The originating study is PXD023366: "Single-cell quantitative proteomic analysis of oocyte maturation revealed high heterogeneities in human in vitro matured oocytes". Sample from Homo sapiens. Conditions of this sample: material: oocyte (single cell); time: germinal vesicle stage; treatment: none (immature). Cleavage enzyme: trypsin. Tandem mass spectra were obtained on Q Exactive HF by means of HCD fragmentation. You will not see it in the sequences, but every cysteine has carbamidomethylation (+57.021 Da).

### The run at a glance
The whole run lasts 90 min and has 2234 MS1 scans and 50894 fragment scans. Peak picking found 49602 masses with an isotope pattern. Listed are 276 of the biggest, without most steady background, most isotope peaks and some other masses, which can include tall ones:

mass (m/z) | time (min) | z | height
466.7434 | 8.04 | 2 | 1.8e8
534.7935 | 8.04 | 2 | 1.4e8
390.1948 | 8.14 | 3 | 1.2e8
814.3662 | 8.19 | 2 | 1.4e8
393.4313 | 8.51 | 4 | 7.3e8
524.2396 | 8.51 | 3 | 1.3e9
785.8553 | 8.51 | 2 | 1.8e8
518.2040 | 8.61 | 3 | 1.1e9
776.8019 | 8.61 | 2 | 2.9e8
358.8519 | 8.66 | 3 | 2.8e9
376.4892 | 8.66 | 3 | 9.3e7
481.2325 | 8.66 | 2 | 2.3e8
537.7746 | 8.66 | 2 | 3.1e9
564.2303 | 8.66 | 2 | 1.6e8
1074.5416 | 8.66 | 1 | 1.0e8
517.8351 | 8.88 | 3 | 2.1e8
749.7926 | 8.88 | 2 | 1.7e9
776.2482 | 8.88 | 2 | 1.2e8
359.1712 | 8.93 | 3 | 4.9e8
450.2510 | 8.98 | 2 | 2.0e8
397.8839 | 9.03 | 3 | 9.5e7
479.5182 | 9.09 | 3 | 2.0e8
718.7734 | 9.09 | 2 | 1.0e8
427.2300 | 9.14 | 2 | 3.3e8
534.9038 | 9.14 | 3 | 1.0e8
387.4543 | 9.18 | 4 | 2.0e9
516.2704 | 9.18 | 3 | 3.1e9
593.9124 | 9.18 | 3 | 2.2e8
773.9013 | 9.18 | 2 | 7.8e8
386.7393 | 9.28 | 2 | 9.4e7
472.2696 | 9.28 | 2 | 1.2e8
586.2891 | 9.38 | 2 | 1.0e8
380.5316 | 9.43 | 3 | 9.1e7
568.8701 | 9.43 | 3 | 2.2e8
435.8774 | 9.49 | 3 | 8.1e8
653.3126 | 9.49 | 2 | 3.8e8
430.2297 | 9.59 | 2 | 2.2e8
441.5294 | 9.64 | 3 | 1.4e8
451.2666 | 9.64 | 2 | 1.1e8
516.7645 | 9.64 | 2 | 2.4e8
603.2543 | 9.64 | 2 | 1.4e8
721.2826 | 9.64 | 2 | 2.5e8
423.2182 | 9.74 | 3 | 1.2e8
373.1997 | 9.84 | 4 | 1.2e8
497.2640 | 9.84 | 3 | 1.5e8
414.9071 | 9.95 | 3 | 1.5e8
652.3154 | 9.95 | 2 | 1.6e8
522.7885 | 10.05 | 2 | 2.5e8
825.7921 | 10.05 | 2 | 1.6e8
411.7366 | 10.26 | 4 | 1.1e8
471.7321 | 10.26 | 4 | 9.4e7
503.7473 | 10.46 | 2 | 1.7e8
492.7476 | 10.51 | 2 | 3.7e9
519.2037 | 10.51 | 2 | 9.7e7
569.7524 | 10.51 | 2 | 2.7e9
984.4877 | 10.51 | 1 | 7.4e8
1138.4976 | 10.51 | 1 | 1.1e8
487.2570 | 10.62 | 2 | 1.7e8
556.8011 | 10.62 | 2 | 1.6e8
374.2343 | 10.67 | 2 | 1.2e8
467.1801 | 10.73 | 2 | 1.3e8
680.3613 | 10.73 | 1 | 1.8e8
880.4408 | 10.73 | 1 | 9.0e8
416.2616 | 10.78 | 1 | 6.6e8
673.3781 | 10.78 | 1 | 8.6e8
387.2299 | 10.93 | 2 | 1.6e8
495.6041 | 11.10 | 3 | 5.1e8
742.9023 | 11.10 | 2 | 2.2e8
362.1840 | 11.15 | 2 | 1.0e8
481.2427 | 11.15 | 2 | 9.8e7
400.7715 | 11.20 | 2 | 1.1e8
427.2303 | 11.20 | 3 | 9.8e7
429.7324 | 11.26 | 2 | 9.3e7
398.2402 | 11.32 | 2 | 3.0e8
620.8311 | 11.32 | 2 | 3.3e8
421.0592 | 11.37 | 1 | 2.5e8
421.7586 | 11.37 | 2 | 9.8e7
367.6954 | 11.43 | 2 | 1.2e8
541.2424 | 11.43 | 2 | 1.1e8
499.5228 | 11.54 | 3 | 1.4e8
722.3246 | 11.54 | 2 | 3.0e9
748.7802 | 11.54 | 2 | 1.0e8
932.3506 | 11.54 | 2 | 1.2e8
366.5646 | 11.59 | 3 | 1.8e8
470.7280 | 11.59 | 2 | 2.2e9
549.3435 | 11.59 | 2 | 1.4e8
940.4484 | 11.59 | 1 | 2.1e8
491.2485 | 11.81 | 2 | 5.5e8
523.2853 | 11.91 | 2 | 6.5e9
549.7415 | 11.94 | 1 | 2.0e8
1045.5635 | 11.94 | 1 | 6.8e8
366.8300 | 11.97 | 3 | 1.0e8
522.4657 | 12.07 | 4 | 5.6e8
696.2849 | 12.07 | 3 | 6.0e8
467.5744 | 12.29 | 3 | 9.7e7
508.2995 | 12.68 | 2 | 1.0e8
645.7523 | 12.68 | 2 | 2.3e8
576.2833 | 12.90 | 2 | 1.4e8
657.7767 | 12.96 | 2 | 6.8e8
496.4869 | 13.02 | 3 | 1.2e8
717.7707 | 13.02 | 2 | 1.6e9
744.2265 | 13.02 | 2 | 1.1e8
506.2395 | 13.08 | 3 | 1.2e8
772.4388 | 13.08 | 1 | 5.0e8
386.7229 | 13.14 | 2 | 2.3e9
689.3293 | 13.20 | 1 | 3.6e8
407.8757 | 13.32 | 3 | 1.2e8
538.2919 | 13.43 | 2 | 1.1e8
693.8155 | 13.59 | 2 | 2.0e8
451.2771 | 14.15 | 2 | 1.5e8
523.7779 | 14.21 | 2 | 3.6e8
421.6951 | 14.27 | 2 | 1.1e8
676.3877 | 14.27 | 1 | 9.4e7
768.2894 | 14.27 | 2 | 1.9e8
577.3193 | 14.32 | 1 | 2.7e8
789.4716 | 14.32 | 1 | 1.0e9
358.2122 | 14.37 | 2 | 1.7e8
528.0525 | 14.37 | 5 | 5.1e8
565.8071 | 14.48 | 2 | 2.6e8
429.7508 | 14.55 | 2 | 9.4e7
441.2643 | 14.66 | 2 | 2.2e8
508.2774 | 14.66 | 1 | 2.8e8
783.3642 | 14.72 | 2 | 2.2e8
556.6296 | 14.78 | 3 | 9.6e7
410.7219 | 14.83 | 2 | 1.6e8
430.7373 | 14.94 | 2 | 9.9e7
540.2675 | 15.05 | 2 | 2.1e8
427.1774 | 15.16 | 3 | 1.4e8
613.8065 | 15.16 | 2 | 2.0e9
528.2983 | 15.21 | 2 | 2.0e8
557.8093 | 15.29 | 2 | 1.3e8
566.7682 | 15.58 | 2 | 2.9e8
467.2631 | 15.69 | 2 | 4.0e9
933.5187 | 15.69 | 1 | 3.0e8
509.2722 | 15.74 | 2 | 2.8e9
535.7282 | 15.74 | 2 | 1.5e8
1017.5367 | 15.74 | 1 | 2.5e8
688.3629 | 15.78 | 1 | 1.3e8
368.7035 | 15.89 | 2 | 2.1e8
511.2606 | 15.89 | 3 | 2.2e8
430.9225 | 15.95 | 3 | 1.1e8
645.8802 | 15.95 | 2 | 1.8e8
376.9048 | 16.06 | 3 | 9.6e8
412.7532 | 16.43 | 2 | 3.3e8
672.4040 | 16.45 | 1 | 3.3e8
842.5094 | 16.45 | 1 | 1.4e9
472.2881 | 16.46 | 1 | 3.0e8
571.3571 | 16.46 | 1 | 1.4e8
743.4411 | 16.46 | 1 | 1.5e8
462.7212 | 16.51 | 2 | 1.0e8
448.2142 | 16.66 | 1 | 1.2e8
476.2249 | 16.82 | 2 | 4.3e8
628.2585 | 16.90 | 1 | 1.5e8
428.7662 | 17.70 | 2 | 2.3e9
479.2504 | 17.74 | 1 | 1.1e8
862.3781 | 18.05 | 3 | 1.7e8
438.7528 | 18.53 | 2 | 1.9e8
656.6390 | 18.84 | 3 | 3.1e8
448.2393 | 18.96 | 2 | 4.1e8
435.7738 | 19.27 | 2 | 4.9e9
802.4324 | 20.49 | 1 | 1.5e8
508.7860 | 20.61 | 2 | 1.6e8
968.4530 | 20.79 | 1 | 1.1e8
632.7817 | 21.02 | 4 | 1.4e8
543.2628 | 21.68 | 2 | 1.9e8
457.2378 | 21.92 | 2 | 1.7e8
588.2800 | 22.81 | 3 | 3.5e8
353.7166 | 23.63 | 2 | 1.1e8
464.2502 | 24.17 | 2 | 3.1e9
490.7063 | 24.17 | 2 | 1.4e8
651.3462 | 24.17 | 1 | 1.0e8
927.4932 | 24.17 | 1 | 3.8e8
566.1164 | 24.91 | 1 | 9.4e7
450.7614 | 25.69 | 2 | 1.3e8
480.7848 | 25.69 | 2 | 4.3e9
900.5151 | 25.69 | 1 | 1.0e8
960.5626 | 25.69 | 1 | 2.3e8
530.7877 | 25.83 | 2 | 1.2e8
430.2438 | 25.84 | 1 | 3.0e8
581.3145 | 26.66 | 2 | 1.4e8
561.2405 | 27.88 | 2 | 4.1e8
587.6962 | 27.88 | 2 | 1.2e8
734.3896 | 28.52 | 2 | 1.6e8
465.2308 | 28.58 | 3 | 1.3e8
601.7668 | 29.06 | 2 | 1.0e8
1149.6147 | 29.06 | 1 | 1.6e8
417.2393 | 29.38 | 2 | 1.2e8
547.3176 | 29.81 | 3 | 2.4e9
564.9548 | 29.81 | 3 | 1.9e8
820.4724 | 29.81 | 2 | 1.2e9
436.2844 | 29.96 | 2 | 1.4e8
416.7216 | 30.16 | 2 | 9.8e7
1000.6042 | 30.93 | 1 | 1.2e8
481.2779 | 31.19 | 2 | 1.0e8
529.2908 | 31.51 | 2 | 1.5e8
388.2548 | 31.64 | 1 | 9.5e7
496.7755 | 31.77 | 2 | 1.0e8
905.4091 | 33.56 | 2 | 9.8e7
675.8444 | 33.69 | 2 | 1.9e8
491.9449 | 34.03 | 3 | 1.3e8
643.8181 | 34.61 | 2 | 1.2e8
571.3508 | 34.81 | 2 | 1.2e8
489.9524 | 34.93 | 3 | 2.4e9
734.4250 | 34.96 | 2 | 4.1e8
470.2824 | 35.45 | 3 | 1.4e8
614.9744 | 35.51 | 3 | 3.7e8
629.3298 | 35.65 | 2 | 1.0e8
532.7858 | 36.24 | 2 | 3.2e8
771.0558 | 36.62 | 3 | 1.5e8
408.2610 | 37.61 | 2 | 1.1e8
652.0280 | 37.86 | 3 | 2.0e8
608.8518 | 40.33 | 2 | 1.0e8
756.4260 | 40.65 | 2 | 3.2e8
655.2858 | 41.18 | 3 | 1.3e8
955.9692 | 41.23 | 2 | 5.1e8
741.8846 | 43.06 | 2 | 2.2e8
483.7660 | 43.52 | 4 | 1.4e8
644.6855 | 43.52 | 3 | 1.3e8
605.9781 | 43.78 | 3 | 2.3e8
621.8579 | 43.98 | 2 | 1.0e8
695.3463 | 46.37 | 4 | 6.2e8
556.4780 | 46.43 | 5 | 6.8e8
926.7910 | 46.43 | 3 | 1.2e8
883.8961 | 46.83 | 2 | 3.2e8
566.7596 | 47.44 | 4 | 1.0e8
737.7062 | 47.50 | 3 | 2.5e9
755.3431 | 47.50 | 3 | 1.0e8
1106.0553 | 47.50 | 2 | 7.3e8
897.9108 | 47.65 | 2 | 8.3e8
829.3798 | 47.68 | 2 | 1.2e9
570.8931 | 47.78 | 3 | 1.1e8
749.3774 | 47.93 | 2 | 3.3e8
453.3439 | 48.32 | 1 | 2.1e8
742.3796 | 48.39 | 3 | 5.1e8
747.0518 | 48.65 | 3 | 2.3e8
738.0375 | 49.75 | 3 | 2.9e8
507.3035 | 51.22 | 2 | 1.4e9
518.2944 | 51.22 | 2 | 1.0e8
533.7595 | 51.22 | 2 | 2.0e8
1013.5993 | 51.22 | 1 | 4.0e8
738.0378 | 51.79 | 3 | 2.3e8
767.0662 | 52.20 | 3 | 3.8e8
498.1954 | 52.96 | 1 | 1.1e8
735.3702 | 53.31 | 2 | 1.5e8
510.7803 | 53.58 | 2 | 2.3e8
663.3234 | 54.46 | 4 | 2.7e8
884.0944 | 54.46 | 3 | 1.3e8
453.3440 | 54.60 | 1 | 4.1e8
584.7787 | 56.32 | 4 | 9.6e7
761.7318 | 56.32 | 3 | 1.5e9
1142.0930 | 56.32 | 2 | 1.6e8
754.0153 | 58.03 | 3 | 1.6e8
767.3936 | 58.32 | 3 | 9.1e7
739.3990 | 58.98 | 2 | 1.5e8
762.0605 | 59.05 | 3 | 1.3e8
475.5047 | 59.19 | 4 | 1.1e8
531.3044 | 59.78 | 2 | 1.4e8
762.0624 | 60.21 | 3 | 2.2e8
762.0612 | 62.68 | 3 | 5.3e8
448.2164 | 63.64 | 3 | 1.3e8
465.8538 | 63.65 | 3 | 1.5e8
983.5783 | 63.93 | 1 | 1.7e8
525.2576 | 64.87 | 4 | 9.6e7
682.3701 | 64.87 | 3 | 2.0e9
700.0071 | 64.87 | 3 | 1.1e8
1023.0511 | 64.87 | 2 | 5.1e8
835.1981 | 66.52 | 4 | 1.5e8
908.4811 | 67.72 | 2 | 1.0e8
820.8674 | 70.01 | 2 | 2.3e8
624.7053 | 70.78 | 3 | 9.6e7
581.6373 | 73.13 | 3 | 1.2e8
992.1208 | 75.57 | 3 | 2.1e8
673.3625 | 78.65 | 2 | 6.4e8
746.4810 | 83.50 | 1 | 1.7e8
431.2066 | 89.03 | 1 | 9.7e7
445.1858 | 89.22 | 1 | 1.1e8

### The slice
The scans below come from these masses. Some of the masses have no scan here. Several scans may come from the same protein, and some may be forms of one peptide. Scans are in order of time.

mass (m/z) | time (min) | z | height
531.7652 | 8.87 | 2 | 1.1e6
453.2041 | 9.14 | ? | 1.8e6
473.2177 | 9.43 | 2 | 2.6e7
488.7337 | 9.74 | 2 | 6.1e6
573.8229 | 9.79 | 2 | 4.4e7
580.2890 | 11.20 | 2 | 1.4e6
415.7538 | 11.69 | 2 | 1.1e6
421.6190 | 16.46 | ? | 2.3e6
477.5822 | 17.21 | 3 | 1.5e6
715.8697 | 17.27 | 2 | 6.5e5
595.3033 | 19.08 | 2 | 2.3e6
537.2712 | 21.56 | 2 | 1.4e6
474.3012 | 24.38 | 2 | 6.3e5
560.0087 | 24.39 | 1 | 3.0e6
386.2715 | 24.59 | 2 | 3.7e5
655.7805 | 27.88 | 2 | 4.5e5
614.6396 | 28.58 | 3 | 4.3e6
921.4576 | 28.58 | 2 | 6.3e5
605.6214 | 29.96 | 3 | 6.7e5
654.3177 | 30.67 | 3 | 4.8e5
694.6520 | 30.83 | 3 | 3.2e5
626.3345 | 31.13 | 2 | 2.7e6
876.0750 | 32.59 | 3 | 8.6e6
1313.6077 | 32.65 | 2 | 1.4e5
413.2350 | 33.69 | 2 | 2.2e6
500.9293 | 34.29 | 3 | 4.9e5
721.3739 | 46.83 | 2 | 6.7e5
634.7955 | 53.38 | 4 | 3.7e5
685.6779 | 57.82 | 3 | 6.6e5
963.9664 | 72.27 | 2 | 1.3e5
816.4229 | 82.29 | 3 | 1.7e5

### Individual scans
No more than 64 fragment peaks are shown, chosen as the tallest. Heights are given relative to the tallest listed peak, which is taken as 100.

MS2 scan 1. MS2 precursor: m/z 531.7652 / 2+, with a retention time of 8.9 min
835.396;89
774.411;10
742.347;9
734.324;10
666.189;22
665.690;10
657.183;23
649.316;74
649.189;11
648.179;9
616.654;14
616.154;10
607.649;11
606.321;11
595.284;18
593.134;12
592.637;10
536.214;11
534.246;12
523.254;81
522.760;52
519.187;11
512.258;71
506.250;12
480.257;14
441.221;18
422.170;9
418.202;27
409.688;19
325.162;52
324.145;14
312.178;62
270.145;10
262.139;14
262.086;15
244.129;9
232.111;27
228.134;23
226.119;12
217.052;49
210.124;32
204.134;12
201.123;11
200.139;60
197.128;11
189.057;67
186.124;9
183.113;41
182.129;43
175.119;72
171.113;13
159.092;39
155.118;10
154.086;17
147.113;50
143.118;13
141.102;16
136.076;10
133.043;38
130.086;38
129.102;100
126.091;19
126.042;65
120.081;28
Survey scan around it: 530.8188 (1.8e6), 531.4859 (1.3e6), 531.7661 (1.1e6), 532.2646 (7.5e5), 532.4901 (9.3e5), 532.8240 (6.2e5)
Suggested sequence: QVWHAEHR, firm
Assigned peaks:
175.119,y1
312.178,y2
441.221,y3
512.258,y4
649.316,y5
325.162,y5 2+
835.396,y6
418.202,y6 2+
228.134,b2
409.688,y6-NH3 2+
210.124,b2-H2O
534.246,b4-NH3
734.324,b6-NH3
200.139,a2
522.760,precursor-H2O 2+
523.254,precursor-NH3 2+
324.145,internal WH
159.092,Imm-W

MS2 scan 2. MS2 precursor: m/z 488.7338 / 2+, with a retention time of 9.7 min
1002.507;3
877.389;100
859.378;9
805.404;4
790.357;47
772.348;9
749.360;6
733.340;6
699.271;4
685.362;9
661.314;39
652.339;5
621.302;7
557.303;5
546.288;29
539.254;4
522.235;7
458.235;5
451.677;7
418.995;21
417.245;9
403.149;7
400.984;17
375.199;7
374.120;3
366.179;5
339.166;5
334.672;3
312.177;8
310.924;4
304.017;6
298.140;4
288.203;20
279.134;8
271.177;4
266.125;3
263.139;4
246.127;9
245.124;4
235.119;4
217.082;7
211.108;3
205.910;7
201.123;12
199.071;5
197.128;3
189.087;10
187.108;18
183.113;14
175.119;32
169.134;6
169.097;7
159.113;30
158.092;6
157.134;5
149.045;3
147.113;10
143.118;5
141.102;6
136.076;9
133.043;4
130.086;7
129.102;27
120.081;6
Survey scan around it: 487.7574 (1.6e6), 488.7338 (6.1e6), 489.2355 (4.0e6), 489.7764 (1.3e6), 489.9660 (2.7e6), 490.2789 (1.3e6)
Suggested sequence: VSEDEELR, firm
Assigned peaks:
175.119,y1
288.203,y2
417.245,y3
546.288,y4
661.314,y5
790.357,y6
877.389,y7
187.108,b2
158.092,y1-NH3
271.177,y2-NH3
772.348,y6-H2O
859.378,y7-H2O
169.097,b2-H2O
298.140,b3-H2O
159.113,a2
189.087,internal SE-CO
199.071,internal SE-H2O
217.082,internal SE
374.120,internal EDE

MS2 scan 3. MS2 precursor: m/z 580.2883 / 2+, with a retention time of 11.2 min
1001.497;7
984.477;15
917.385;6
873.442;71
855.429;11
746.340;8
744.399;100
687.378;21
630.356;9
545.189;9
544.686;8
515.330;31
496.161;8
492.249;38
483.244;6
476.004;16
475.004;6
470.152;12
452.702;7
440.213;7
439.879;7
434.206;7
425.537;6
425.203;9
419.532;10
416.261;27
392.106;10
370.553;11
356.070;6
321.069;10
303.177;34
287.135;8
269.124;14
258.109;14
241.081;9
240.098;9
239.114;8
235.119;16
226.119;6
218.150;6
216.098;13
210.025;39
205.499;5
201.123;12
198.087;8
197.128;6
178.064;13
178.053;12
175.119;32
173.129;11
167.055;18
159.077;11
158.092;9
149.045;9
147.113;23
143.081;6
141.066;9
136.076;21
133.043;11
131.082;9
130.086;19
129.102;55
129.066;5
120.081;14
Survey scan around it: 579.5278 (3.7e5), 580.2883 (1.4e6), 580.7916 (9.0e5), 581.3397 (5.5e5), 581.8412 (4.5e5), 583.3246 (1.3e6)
Suggested sequence: ASQEGGDVLGAR, firm
Assigned peaks:
175.119,y1
303.177,y3
416.261,y4
515.330,y5
630.356,y6
687.378,y7
744.399,y8
873.442,y9
1001.497,y10
159.077,b2
287.135,b3
158.092,y1-NH3
855.429,y9-H2O
984.477,y10-NH3
492.249,y10-H2O 2+
141.066,b2-H2O
269.124,b3-H2O
131.082,a2
129.066,internal GA
198.087,internal SQ-H2O
216.098,internal SQ
240.098,internal QE-H2O
258.109,internal QE

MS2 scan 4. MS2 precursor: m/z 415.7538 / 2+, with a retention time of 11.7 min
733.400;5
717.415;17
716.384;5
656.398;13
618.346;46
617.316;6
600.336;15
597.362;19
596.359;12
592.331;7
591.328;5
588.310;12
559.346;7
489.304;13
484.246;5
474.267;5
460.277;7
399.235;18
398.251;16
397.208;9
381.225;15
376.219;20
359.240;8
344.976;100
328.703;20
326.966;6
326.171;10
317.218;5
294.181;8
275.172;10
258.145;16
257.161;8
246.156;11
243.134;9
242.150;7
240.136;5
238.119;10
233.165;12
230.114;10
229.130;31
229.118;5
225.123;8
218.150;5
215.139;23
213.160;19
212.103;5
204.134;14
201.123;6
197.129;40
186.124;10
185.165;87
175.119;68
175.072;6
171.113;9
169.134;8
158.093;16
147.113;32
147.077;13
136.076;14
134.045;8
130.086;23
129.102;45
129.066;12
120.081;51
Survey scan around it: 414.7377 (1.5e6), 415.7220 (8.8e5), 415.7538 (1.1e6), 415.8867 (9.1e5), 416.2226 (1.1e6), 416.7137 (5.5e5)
Suggested sequence: LVELTQK, firm
Assigned peaks:
147.113,y1
275.172,y2
376.219,y3
489.304,y4
618.346,y5
717.415,y6
213.160,b2
129.102,y1-H2O
130.086,y1-NH3
257.161,y2-H2O
258.145,y2-NH3
600.336,y5-H2O
185.165,a2

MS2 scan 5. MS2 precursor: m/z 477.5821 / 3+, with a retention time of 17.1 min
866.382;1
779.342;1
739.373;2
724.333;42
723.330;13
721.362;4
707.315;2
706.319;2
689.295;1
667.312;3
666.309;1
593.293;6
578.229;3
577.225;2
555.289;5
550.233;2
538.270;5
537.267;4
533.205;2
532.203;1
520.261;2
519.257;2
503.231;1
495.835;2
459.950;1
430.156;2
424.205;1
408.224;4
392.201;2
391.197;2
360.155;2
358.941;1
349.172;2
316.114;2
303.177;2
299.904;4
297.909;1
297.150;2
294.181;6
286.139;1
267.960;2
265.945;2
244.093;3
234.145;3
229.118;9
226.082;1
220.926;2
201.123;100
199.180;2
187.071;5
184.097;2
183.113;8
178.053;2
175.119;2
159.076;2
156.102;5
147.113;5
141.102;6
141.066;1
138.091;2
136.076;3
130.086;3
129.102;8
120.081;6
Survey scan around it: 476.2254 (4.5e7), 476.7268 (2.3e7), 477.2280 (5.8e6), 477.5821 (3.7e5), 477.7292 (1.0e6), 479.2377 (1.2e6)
Suggested sequence: SRPVDPSVPFDSK, good
Assigned peaks:
147.113,y1
234.145,y2
349.172,y3
593.293,y5
297.150,y5 2+
555.289,b5
739.373,b7
129.102,y1-H2O
130.086,y1-NH3
721.362,b7-H2O
120.081,Imm-F
Further peaks fit a co-eluting peptide: DLGEENFK, 2+, precursor 476.23. Ions: b2 229.118, b3 286.139, y2 294.181, y3 408.224, y4 537.267, y5 666.309, y6 723.330

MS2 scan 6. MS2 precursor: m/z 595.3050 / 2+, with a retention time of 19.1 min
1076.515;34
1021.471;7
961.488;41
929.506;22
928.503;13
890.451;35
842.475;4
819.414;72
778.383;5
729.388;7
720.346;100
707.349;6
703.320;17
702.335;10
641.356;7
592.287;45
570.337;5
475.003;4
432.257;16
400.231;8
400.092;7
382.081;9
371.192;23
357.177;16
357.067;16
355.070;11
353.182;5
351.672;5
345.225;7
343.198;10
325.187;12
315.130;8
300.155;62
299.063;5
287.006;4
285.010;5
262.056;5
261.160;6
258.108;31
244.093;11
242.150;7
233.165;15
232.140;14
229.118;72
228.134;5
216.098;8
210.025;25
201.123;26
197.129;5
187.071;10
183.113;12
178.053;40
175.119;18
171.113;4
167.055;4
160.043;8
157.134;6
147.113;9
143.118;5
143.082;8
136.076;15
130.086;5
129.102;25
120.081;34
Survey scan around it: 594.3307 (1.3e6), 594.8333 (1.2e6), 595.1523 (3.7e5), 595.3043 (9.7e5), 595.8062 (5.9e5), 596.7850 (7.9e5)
Suggested sequence: IDAAVQCSLGR, firm
Assigned peaks:
175.119,y1
232.140,y2
345.225,y3
432.257,y4
592.287,y5
720.346,y6
819.414,y7
890.451,y8
961.488,y9
1076.515,y10
229.118,b2
300.155,b3
371.192,b4
702.335,y6-H2O
703.320,y6-NH3
351.672,y6-H2O 2+
353.182,b4-H2O
201.123,a2
343.198,a4
143.082,internal AA
143.118,internal AV-CO
171.113,internal AV
187.071,internal DA
228.134,internal VQ
242.150,internal AAV
258.108,internal DAA
357.177,internal DAAV

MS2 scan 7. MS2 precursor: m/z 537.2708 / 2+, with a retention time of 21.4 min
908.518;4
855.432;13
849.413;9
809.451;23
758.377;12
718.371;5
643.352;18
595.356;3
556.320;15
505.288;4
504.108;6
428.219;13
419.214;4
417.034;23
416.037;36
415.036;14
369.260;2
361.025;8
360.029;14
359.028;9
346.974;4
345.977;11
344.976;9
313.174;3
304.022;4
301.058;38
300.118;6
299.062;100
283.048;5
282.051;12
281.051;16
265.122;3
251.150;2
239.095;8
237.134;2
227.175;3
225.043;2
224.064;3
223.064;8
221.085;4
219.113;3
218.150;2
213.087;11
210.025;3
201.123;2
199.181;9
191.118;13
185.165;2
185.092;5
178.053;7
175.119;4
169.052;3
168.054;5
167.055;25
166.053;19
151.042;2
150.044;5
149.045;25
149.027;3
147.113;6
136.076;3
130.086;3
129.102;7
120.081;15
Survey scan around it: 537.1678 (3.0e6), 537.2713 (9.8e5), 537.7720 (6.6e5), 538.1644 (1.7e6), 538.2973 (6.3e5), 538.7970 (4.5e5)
Suggested sequence: AFPDSPGLNR, firm
Assigned peaks:
175.119,y1
556.320,y5
643.352,y6
758.377,y7
855.432,y8
428.219,y8 2+
219.113,b2
313.174,y6-H2O 2+
419.214,y8-H2O 2+
191.118,a2
120.081,Imm-F

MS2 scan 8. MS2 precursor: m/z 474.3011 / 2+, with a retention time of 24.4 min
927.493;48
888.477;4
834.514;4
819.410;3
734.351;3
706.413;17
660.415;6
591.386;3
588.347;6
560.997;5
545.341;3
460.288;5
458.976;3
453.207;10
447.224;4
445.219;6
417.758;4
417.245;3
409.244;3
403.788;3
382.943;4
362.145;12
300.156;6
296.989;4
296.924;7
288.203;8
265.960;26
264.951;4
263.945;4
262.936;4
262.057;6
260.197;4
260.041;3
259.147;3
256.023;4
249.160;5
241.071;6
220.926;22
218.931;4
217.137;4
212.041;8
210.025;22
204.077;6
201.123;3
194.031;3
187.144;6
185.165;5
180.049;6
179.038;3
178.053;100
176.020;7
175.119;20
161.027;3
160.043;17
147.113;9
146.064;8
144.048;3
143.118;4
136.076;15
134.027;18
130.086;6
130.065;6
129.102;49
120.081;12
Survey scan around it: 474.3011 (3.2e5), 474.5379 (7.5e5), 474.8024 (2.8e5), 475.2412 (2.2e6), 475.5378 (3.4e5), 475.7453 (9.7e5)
Suggested sequence: LKDLAFLK, good
Assigned peaks:
147.113,y1
260.197,y2
591.386,y5
706.413,y6
834.514,y7
417.758,y7 2+
129.102,y1-H2O
130.086,y1-NH3
460.288,y4-H2O
409.244,y7-NH3 2+
120.081,Imm-F

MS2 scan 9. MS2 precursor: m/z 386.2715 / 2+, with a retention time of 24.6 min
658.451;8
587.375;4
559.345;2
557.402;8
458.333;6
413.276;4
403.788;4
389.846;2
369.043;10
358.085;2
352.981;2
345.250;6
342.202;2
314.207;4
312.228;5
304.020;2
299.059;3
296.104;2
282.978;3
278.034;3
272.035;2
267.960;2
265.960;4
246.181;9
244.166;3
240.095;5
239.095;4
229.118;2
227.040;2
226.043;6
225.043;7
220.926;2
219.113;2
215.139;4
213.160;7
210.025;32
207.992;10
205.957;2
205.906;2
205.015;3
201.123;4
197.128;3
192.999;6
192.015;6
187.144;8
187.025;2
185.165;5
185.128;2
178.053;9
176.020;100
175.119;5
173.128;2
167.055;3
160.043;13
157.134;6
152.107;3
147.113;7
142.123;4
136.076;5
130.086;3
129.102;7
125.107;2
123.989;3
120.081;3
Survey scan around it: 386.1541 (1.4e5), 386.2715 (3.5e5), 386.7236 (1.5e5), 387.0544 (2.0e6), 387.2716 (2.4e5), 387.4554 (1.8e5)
Suggested sequence: LTVIVVK, firm
Assigned peaks:
147.113,y1
246.181,y2
345.250,y3
458.333,y4
557.402,y5
658.451,y6
215.139,b2
314.207,b3
129.102,y1-H2O
130.086,y1-NH3
197.128,b2-H2O
187.144,a2

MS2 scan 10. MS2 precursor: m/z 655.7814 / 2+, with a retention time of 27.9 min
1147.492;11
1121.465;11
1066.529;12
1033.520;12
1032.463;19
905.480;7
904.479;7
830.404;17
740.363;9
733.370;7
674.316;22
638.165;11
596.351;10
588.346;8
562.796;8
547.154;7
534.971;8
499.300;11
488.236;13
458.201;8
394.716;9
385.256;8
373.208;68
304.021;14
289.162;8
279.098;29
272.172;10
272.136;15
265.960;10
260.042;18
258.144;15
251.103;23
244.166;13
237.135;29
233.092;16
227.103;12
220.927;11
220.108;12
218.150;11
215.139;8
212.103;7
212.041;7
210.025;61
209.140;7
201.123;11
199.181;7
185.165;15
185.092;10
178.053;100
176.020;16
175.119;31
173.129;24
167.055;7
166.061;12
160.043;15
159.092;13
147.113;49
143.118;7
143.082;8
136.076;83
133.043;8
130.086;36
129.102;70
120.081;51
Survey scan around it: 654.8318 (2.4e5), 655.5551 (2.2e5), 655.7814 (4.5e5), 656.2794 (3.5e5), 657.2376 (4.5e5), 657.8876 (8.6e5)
Suggested sequence: YDSDGVWDPEK, firm
Assigned peaks:
147.113,y1
373.208,y3
488.236,y4
674.316,y5
830.404,y7
1032.463,y9
1147.492,y10
279.098,b2
129.102,y1-H2O
130.086,y1-NH3
258.144,y2-H2O
251.103,a2
458.201,internal DGVW
136.076,Imm-Y
159.092,Imm-W

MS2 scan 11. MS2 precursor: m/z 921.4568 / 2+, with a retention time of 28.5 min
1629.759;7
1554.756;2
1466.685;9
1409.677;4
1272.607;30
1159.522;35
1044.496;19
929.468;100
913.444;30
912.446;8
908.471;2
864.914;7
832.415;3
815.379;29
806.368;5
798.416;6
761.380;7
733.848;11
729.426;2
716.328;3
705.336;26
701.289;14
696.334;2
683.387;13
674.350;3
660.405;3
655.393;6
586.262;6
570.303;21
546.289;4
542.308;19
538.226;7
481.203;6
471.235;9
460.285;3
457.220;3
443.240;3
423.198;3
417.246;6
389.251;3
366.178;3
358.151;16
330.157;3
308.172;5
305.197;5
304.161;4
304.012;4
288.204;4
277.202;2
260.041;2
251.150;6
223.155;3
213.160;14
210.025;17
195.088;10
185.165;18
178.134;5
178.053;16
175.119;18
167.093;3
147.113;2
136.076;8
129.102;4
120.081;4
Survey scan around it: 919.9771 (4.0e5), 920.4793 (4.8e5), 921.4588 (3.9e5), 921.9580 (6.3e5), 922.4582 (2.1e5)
Suggested sequence: IVYGHLDDPASQEIER, firm
Assigned peaks:
175.119,y1
304.161,y2
417.246,y3
546.289,y4
674.350,y5
761.380,y6
832.415,y7
929.468,y8
1044.496,y9
1159.522,y10
1272.607,y11
1409.677,y12
705.336,y12 2+
1466.685,y13
733.848,y13 2+
1629.759,y14
815.379,y14 2+
864.914,y15 2+
213.160,b2
570.303,b5
683.387,b6
798.416,b7
913.444,b8
457.220,b8 2+
696.334,y12-H2O 2+
806.368,y14-H2O 2+
185.165,a2
542.308,a5
655.393,a6
912.446,precursor-H2O 2+
167.093,internal GH-CO
195.088,internal GH
223.155,internal HL-CO
251.150,internal HL
308.172,internal GHL
358.151,internal YGH
366.178,internal HLD
423.198,internal GHLD
471.235,internal YGHL
481.203,internal HLDD
136.076,Imm-Y

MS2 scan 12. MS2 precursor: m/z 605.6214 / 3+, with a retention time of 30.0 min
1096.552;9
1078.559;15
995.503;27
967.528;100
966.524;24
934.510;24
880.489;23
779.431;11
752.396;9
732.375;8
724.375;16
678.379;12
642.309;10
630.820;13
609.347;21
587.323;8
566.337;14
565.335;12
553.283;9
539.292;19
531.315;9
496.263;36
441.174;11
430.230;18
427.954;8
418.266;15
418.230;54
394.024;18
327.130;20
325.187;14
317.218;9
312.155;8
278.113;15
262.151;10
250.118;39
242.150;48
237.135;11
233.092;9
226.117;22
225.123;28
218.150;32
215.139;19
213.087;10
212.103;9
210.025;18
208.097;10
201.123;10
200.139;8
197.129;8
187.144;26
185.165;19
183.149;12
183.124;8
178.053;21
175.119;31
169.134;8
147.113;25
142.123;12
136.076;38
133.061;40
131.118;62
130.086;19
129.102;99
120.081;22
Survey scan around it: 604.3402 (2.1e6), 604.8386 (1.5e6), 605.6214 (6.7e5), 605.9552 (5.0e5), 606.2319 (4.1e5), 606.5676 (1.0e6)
Suggested sequence: NYYNPNDPIDIPSHR, firm
Assigned peaks:
175.119,y1
496.263,y4
609.347,y5
724.375,y6
934.510,y8
630.820,y11 2+
278.113,b2
441.174,b3
250.118,a2
136.076,Imm-Y
Further peaks fit a co-eluting peptide: LQSSNIFTVAK, 2+, precursor 604.34. Ions: y1 147.113, y2 218.150, b2 242.150, y3 317.218, y4 418.266, y5 565.335, y9 966.524

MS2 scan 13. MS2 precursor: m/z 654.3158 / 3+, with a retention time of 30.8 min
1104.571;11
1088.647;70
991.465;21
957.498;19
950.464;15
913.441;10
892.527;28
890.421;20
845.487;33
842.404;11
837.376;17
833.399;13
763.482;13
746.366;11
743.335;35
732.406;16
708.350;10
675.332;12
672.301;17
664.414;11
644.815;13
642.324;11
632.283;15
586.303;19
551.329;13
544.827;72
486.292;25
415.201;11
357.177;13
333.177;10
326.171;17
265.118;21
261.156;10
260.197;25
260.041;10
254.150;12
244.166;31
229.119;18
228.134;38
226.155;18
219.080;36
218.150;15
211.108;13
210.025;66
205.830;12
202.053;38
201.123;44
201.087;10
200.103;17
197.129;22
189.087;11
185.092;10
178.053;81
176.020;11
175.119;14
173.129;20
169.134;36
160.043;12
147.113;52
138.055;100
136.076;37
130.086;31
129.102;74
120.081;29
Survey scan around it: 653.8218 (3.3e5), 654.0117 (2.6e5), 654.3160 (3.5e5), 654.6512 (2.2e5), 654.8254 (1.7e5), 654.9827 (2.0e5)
Suggested sequence: SPMVEQAVQTGSADNLN(+0.98)AK, good; alternatively SPMVEQAVQTGSADN(+0.98)LNAK, speculative
Assigned peaks for the first candidate:
147.113,y1
218.150,y2
333.177,y3
675.332,y6
746.366,y7
833.399,y8
890.421,y9
991.465,y10
185.092,b2
415.201,b4
672.301,b6
743.335,b7
842.404,b8
129.102,y1-H2O
130.086,y1-NH3
201.123,y2-NH3

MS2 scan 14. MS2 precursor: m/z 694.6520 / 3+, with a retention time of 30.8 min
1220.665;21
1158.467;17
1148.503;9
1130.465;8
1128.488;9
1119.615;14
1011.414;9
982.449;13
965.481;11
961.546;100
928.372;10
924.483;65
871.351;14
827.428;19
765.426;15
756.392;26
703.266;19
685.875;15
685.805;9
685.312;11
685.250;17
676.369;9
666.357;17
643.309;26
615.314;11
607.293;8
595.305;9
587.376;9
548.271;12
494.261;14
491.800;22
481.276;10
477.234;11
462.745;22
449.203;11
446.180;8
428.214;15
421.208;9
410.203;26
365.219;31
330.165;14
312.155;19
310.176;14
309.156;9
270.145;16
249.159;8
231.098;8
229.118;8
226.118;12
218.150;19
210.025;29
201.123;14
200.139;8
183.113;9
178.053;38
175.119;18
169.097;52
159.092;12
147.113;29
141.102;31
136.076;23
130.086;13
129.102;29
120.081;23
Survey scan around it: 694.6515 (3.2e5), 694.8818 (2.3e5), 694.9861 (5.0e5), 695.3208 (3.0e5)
Suggested sequence: ECRPCPAGTEPALGFEYK, firm
Assigned peaks:
147.113,y1
310.176,y2
643.309,y5
756.392,y6
827.428,y7
924.483,y8
462.745,y8 2+
446.180,b3
703.266,b5
871.351,b7
928.372,b8
1158.467,b10
129.102,y1-H2O
130.086,y1-NH3
421.208,y3-H2O
685.250,b5-H2O
1011.414,b9-H2O
1130.465,a10
226.118,internal PAG
615.314,internal PALGFE
120.081,Imm-F
136.076,Imm-Y

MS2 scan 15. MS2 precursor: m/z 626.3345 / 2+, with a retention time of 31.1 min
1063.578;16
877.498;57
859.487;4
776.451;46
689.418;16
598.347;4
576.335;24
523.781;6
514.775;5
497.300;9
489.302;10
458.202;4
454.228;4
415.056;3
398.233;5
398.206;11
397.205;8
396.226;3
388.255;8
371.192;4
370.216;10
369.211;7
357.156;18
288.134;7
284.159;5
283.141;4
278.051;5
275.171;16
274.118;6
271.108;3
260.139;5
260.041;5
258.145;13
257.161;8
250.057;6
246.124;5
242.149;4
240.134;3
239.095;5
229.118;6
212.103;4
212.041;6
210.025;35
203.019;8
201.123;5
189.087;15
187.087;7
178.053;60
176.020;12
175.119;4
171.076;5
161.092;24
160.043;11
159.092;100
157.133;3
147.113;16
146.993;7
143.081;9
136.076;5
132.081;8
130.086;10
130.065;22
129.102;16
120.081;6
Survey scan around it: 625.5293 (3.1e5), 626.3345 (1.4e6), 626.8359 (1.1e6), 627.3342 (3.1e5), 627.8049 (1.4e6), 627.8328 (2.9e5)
Suggested sequence: TSWTSLSTIQK, firm
Assigned peaks:
147.113,y1
275.171,y2
388.255,y3
489.302,y4
576.335,y5
689.418,y6
776.451,y7
877.498,y8
1063.578,y9
189.087,b2
129.102,y1-H2O
130.086,y1-NH3
257.161,y2-H2O
258.145,y2-NH3
859.487,y8-H2O
523.781,y9-NH3 2+
171.076,b2-H2O
357.156,b3-H2O
458.202,b4-H2O
161.092,a2
201.123,internal SL
242.149,internal IQ
246.124,internal SW-CO
260.139,internal WT-CO
274.118,internal SW
288.134,internal WT
159.092,Imm-W

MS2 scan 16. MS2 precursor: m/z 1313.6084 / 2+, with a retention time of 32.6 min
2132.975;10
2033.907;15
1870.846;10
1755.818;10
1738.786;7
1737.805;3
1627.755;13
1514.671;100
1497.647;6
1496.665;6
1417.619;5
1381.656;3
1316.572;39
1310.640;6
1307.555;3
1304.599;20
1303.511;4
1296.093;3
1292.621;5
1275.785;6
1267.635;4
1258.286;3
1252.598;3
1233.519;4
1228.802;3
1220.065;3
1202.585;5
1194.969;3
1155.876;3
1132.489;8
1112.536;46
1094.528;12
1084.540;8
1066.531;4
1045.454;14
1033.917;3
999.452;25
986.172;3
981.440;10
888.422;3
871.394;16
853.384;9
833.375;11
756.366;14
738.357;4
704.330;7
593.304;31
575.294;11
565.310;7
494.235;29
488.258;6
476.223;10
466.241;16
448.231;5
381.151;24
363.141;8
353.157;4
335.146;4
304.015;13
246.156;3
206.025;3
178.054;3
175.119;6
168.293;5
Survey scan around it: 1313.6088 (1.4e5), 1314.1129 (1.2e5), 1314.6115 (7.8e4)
Suggested sequence: EGGHIVYDQLPTPSSPDESENQAR, firm
Assigned peaks:
175.119,y1
246.156,y2
488.258,y4
704.330,y6
833.375,y7
1045.454,y9
1132.489,y10
1316.572,y12
1417.619,y13
1514.671,y14
1627.755,y15
1755.818,y16
1870.846,y17
2033.907,y18
2132.975,y19
381.151,b4
494.235,b5
593.304,b6
756.366,b7
871.394,b8
999.452,b9
1112.536,b10
1310.640,b12
1496.665,y14-H2O
1497.647,y14-NH3
1737.805,y16-H2O
1738.786,y16-NH3
363.141,b4-H2O
476.223,b5-H2O
575.294,b6-H2O
738.357,b7-H2O
853.384,b8-H2O
981.440,b9-H2O
1094.528,b10-H2O
1292.621,b12-H2O
888.422,b17-H2O 2+
353.157,a4
466.241,a5
565.310,a6
1084.540,a10
1304.599,precursor-H2O 2+

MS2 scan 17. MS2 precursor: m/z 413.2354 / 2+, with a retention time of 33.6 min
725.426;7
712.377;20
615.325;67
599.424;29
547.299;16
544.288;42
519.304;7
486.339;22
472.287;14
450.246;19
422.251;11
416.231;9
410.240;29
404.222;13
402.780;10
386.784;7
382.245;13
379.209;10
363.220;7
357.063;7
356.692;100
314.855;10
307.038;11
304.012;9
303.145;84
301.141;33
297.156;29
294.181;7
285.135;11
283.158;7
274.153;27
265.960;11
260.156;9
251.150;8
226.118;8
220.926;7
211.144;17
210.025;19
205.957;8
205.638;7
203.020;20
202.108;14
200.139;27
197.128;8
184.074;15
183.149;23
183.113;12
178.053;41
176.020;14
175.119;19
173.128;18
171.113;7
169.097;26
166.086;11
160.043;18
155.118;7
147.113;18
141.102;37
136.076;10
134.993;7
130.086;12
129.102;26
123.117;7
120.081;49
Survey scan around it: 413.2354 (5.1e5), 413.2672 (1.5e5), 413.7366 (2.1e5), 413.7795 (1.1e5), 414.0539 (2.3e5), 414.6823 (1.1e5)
Suggested sequence: LPAGAIHF, firm
Assigned peaks:
166.086,y1
303.145,y2
416.231,y3
544.288,y5
615.325,y6
712.377,y7
356.692,y7 2+
211.144,b2
410.240,b5
285.135,y2-H2O
183.149,a2
382.245,a5
226.118,internal PAG
297.156,internal PAGA
379.209,internal GAIH
547.299,internal PAGAIH
120.081,Imm-F

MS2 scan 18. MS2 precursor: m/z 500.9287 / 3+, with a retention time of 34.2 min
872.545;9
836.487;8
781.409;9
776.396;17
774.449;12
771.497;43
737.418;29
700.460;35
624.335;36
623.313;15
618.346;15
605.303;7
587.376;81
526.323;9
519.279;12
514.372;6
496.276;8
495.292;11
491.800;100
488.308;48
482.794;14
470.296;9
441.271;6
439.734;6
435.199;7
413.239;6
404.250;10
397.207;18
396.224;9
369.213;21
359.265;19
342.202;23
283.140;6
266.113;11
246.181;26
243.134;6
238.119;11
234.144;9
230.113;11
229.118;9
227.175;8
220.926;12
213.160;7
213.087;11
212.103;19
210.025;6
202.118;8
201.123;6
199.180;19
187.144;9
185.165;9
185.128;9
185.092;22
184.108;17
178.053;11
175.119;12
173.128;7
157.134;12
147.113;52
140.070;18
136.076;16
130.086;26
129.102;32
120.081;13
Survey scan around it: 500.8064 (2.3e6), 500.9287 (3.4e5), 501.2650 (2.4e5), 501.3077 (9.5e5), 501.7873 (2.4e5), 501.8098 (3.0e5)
Suggested sequence: EHSVLGPYVDGLSK, firm
Assigned peaks:
147.113,y1
234.144,y2
404.250,y4
519.279,y5
618.346,y6
781.409,y7
439.734,y8 2+
623.313,b6
129.102,y1-H2O
130.086,y1-NH3
435.199,b4-H2O
605.303,b6-H2O
136.076,Imm-Y

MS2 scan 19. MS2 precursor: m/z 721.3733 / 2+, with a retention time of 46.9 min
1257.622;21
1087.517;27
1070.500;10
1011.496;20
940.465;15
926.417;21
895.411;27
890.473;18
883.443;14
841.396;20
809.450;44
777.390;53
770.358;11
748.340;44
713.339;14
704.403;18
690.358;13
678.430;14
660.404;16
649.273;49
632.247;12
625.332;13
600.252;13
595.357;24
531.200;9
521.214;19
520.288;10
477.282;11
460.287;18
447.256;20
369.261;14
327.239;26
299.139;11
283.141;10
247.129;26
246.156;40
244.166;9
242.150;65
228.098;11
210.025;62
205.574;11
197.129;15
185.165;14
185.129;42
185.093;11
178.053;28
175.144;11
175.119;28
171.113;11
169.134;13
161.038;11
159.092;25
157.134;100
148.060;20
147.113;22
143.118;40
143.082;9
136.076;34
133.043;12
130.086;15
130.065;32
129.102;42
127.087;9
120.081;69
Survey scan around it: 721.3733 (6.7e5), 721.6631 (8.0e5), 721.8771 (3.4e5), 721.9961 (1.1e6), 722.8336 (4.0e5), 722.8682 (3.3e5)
Suggested sequence: AIGISNFNHLQVE, firm
Assigned peaks:
148.060,y1
247.129,y2
625.332,y5
1087.517,y9
1257.622,y11
185.129,b2
242.150,b3
1070.500,y9-NH3
157.134,a2
120.081,Imm-F

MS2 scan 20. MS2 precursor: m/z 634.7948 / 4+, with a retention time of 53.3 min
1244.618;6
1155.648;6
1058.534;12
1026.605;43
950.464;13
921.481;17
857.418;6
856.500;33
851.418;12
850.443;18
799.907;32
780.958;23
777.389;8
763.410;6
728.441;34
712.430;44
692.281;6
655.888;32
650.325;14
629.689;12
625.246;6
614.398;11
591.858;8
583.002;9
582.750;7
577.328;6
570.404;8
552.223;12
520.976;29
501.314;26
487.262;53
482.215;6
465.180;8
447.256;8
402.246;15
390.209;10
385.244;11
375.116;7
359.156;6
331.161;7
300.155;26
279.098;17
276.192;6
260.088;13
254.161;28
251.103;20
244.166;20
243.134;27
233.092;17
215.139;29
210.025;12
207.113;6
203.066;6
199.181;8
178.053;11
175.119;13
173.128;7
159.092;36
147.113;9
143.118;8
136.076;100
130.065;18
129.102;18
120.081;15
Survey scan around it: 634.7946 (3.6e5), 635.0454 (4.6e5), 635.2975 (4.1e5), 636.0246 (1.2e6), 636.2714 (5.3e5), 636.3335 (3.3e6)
Suggested sequence: YDSDGVWDPEKWHASLYPASGR, firm
Assigned peaks:
175.119,y1
390.209,y4
487.262,y5
650.325,y6
763.410,y7
850.443,y8
921.481,y9
1058.534,y10
1244.618,y11
799.907,y14 2+
857.418,y15 2+
950.464,y16 2+
279.098,b2
251.103,a2
260.088,internal SDG
359.156,internal SDGV
375.116,internal DSDG
482.215,internal WHAS
136.076,Imm-Y
159.092,Imm-W
Further peaks fit a co-eluting peptide: IEGLQNLVNLR, 2+, precursor 634.87. Ions: b2 243.134, b3 300.155, y3 402.246, y4 501.314, y5 614.398, y6 728.441, y7 856.500, y9 1026.605, y10 1155.648

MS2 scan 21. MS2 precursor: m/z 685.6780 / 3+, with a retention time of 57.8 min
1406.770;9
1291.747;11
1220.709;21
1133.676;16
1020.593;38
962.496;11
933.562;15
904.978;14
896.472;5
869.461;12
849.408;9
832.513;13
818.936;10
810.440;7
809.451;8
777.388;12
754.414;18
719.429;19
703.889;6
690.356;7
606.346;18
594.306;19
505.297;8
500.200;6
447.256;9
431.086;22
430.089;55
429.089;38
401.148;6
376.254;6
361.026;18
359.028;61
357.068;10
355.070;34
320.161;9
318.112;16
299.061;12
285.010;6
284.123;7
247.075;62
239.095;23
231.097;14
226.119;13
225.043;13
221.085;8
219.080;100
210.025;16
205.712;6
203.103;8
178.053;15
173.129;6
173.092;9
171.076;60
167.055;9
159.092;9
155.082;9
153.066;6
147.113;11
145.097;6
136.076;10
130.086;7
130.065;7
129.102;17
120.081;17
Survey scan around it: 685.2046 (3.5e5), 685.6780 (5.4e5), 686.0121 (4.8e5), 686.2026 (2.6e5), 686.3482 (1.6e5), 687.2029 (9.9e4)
Suggested sequence: DMATETDASLSTLLTETKK, firm
Assigned peaks:
147.113,y1
376.254,y3
505.297,y4
606.346,y5
719.429,y6
832.513,y7
933.562,y8
1020.593,y9
1133.676,y10
1220.709,y11
1291.747,y12
1406.770,y13
703.889,y13 2+
754.414,y14 2+
818.936,y15 2+
869.461,y16 2+
904.978,y17 2+
247.075,b2
318.112,b3
129.102,y1-H2O
130.086,y1-NH3
896.472,y17-NH3 2+
401.148,b4-H2O
219.080,a2
145.097,internal AT-CO
155.082,internal AT-H2O
173.092,internal AT
203.103,internal TE-CO
231.097,internal TE

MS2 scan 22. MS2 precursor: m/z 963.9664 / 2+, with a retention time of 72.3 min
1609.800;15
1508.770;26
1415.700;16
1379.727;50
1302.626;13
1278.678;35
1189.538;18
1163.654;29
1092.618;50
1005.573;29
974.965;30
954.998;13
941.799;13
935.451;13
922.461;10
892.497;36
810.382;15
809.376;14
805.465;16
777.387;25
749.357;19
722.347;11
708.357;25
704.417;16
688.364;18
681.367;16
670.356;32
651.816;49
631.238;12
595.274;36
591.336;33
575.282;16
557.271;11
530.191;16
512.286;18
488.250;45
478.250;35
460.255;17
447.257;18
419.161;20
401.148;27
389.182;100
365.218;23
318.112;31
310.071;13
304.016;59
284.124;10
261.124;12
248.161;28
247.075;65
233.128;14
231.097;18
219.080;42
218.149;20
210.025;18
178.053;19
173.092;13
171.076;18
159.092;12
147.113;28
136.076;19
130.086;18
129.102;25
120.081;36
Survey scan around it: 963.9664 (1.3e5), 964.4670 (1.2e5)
Compared with scan 21, this peptide measures about 128.09 Da lighter. Shared peaks include that scan's b2, b3 and y1. Shifted by that mass: scan 21's y3 to 248.161 (y2 here), y5 to 478.250 (y4 here), y6 to 591.336 (y5 here), y7 to 704.417 (y6 here), y8 to 805.465 (y7 here).
Suggested sequence: DMATETDASLSTLLTETK, firm
Assigned peaks:
147.113,y1
248.161,y2
478.250,y4
591.336,y5
704.417,y6
805.465,y7
892.497,y8
1005.573,y9
1092.618,y10
1163.654,y11
1278.678,y12
1379.727,y13
1508.770,y14
1609.800,y15
247.075,b2
318.112,b3
419.161,b4
129.102,y1-H2O
130.086,y1-NH3
681.367,y13-H2O 2+
401.148,b4-H2O
530.191,b5-H2O
631.238,b6-H2O
219.080,a2
173.092,internal AT
231.097,internal TE

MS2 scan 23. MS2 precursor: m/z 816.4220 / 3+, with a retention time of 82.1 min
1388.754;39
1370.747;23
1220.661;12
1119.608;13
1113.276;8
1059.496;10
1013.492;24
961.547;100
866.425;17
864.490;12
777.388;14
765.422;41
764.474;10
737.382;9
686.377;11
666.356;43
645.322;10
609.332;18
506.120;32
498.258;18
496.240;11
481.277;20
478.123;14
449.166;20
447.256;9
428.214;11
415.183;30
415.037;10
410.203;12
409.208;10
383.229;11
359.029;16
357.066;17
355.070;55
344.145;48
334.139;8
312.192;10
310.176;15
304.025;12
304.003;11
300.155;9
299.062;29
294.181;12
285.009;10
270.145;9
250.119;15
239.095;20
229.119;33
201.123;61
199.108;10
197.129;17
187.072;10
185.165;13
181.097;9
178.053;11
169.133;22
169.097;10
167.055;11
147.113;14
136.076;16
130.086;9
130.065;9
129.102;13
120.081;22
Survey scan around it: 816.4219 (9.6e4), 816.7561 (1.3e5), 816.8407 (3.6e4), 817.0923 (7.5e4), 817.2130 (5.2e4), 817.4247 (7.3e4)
Suggested sequence: DIDAFDPTLAPATGTPVVGGLTYR, good
Assigned peaks:
609.332,y5
666.356,y6
765.422,y7
864.490,y8
961.547,y9
481.277,y9 2+
1119.608,y11
1220.661,y12
1388.754,y14
229.119,b2
344.145,b3
415.183,b4
1059.496,b10
1370.747,y14-H2O
201.123,a2
169.097,internal AP
169.133,internal PV-CO
181.097,internal PT-H2O
187.072,internal DA
197.129,internal PV
199.108,internal PT
270.145,internal PAT
294.181,internal PTL-H2O
300.155,internal IDA
312.192,internal PTL
334.139,internal DAF
383.229,internal PTLA
428.214,internal PATGT
449.166,internal DAFD
120.081,Imm-F
136.076,Imm-Y

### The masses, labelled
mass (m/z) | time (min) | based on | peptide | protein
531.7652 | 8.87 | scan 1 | QVWHAEHR | EZR
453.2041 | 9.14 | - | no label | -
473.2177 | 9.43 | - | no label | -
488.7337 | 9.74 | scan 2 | VSEDEELR | TDRKH
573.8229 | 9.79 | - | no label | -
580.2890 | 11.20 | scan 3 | ASQEGGDVLGAR | LDLRAP1
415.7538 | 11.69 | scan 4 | LVELTQK | LRPPRC (or a close relative)
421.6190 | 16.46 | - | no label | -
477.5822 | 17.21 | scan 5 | SRPVDPSVPFDSK | FDXR
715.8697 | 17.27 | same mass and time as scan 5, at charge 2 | SRPVDPSVPFDSK | FDXR
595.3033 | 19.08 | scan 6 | IDAAVQCSLGR | ZAR1
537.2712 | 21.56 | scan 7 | AFPDSPGLNR | SPR
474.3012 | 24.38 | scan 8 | LKDLAFLK | SLC35A4
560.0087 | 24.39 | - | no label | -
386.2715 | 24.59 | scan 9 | LTVIVVK | PIWIL1
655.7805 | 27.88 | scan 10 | YDSDGVWDPEK | EIF4ENIF1
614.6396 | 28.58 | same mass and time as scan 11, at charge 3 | IVYGHLDDPASQEIER | ACO2
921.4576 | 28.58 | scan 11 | IVYGHLDDPASQEIER | ACO2
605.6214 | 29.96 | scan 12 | NYYNPNDPIDIPSHR | PIWIL1
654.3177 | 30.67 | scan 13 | SPMVEQAVQTGSADNLN(+0.98)AK (site uncertain) | LSM14B
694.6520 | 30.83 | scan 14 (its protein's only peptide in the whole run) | ECRPCPAGTEPALGFEYK | ELAPOR2 (rests on one peptide)
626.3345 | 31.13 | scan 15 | TSWTSLSTIQK | TDRKH
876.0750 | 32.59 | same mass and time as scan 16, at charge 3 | EGGHIVYDQLPTPSSPDESENQAR | ARG2
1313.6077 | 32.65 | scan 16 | EGGHIVYDQLPTPSSPDESENQAR | ARG2
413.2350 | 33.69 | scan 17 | LPAGAIHF | OS9
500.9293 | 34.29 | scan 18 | EHSVLGPYVDGLSK | KIF13B
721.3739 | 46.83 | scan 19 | AIGISNFNHLQVE | AKR1B1
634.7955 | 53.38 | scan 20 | YDSDGVWDPEKWHASLYPASGR | EIF4ENIF1
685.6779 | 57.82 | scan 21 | DMATETDASLSTLLTETKK | TDRKH
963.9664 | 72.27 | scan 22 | DMATETDASLSTLLTETK | TDRKH
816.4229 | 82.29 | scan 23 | DIDAFDPTLAPATGTPVVGGLTYR | ARG2

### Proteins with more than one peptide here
- Scans 2, 15, 21 and 22: 4 peptides of Tudor and KH domain-containing protein (TDRKH, Q9Y2W6). These scans cover residues 6-16, 194-201 and 511-529 of its 561 residues.
- Scans 9 and 12: 2 peptides of Piwi-like protein 1 (PIWIL1, Q96J94). These scans cover residues 231-245 and 735-741 of its 861 residues.
- Scans 10 and 20: 2 peptides of Eukaryotic translation initiation factor 4E transporter (EIF4ENIF1, Q9NRA8). These scans cover residues 55-76 of its 985 residues.
- Scans 16 and 23: 2 peptides of Arginase-2, mitochondrial (ARG2, P78540). These scans cover residues 251-274 and 328-351 of its 354 residues.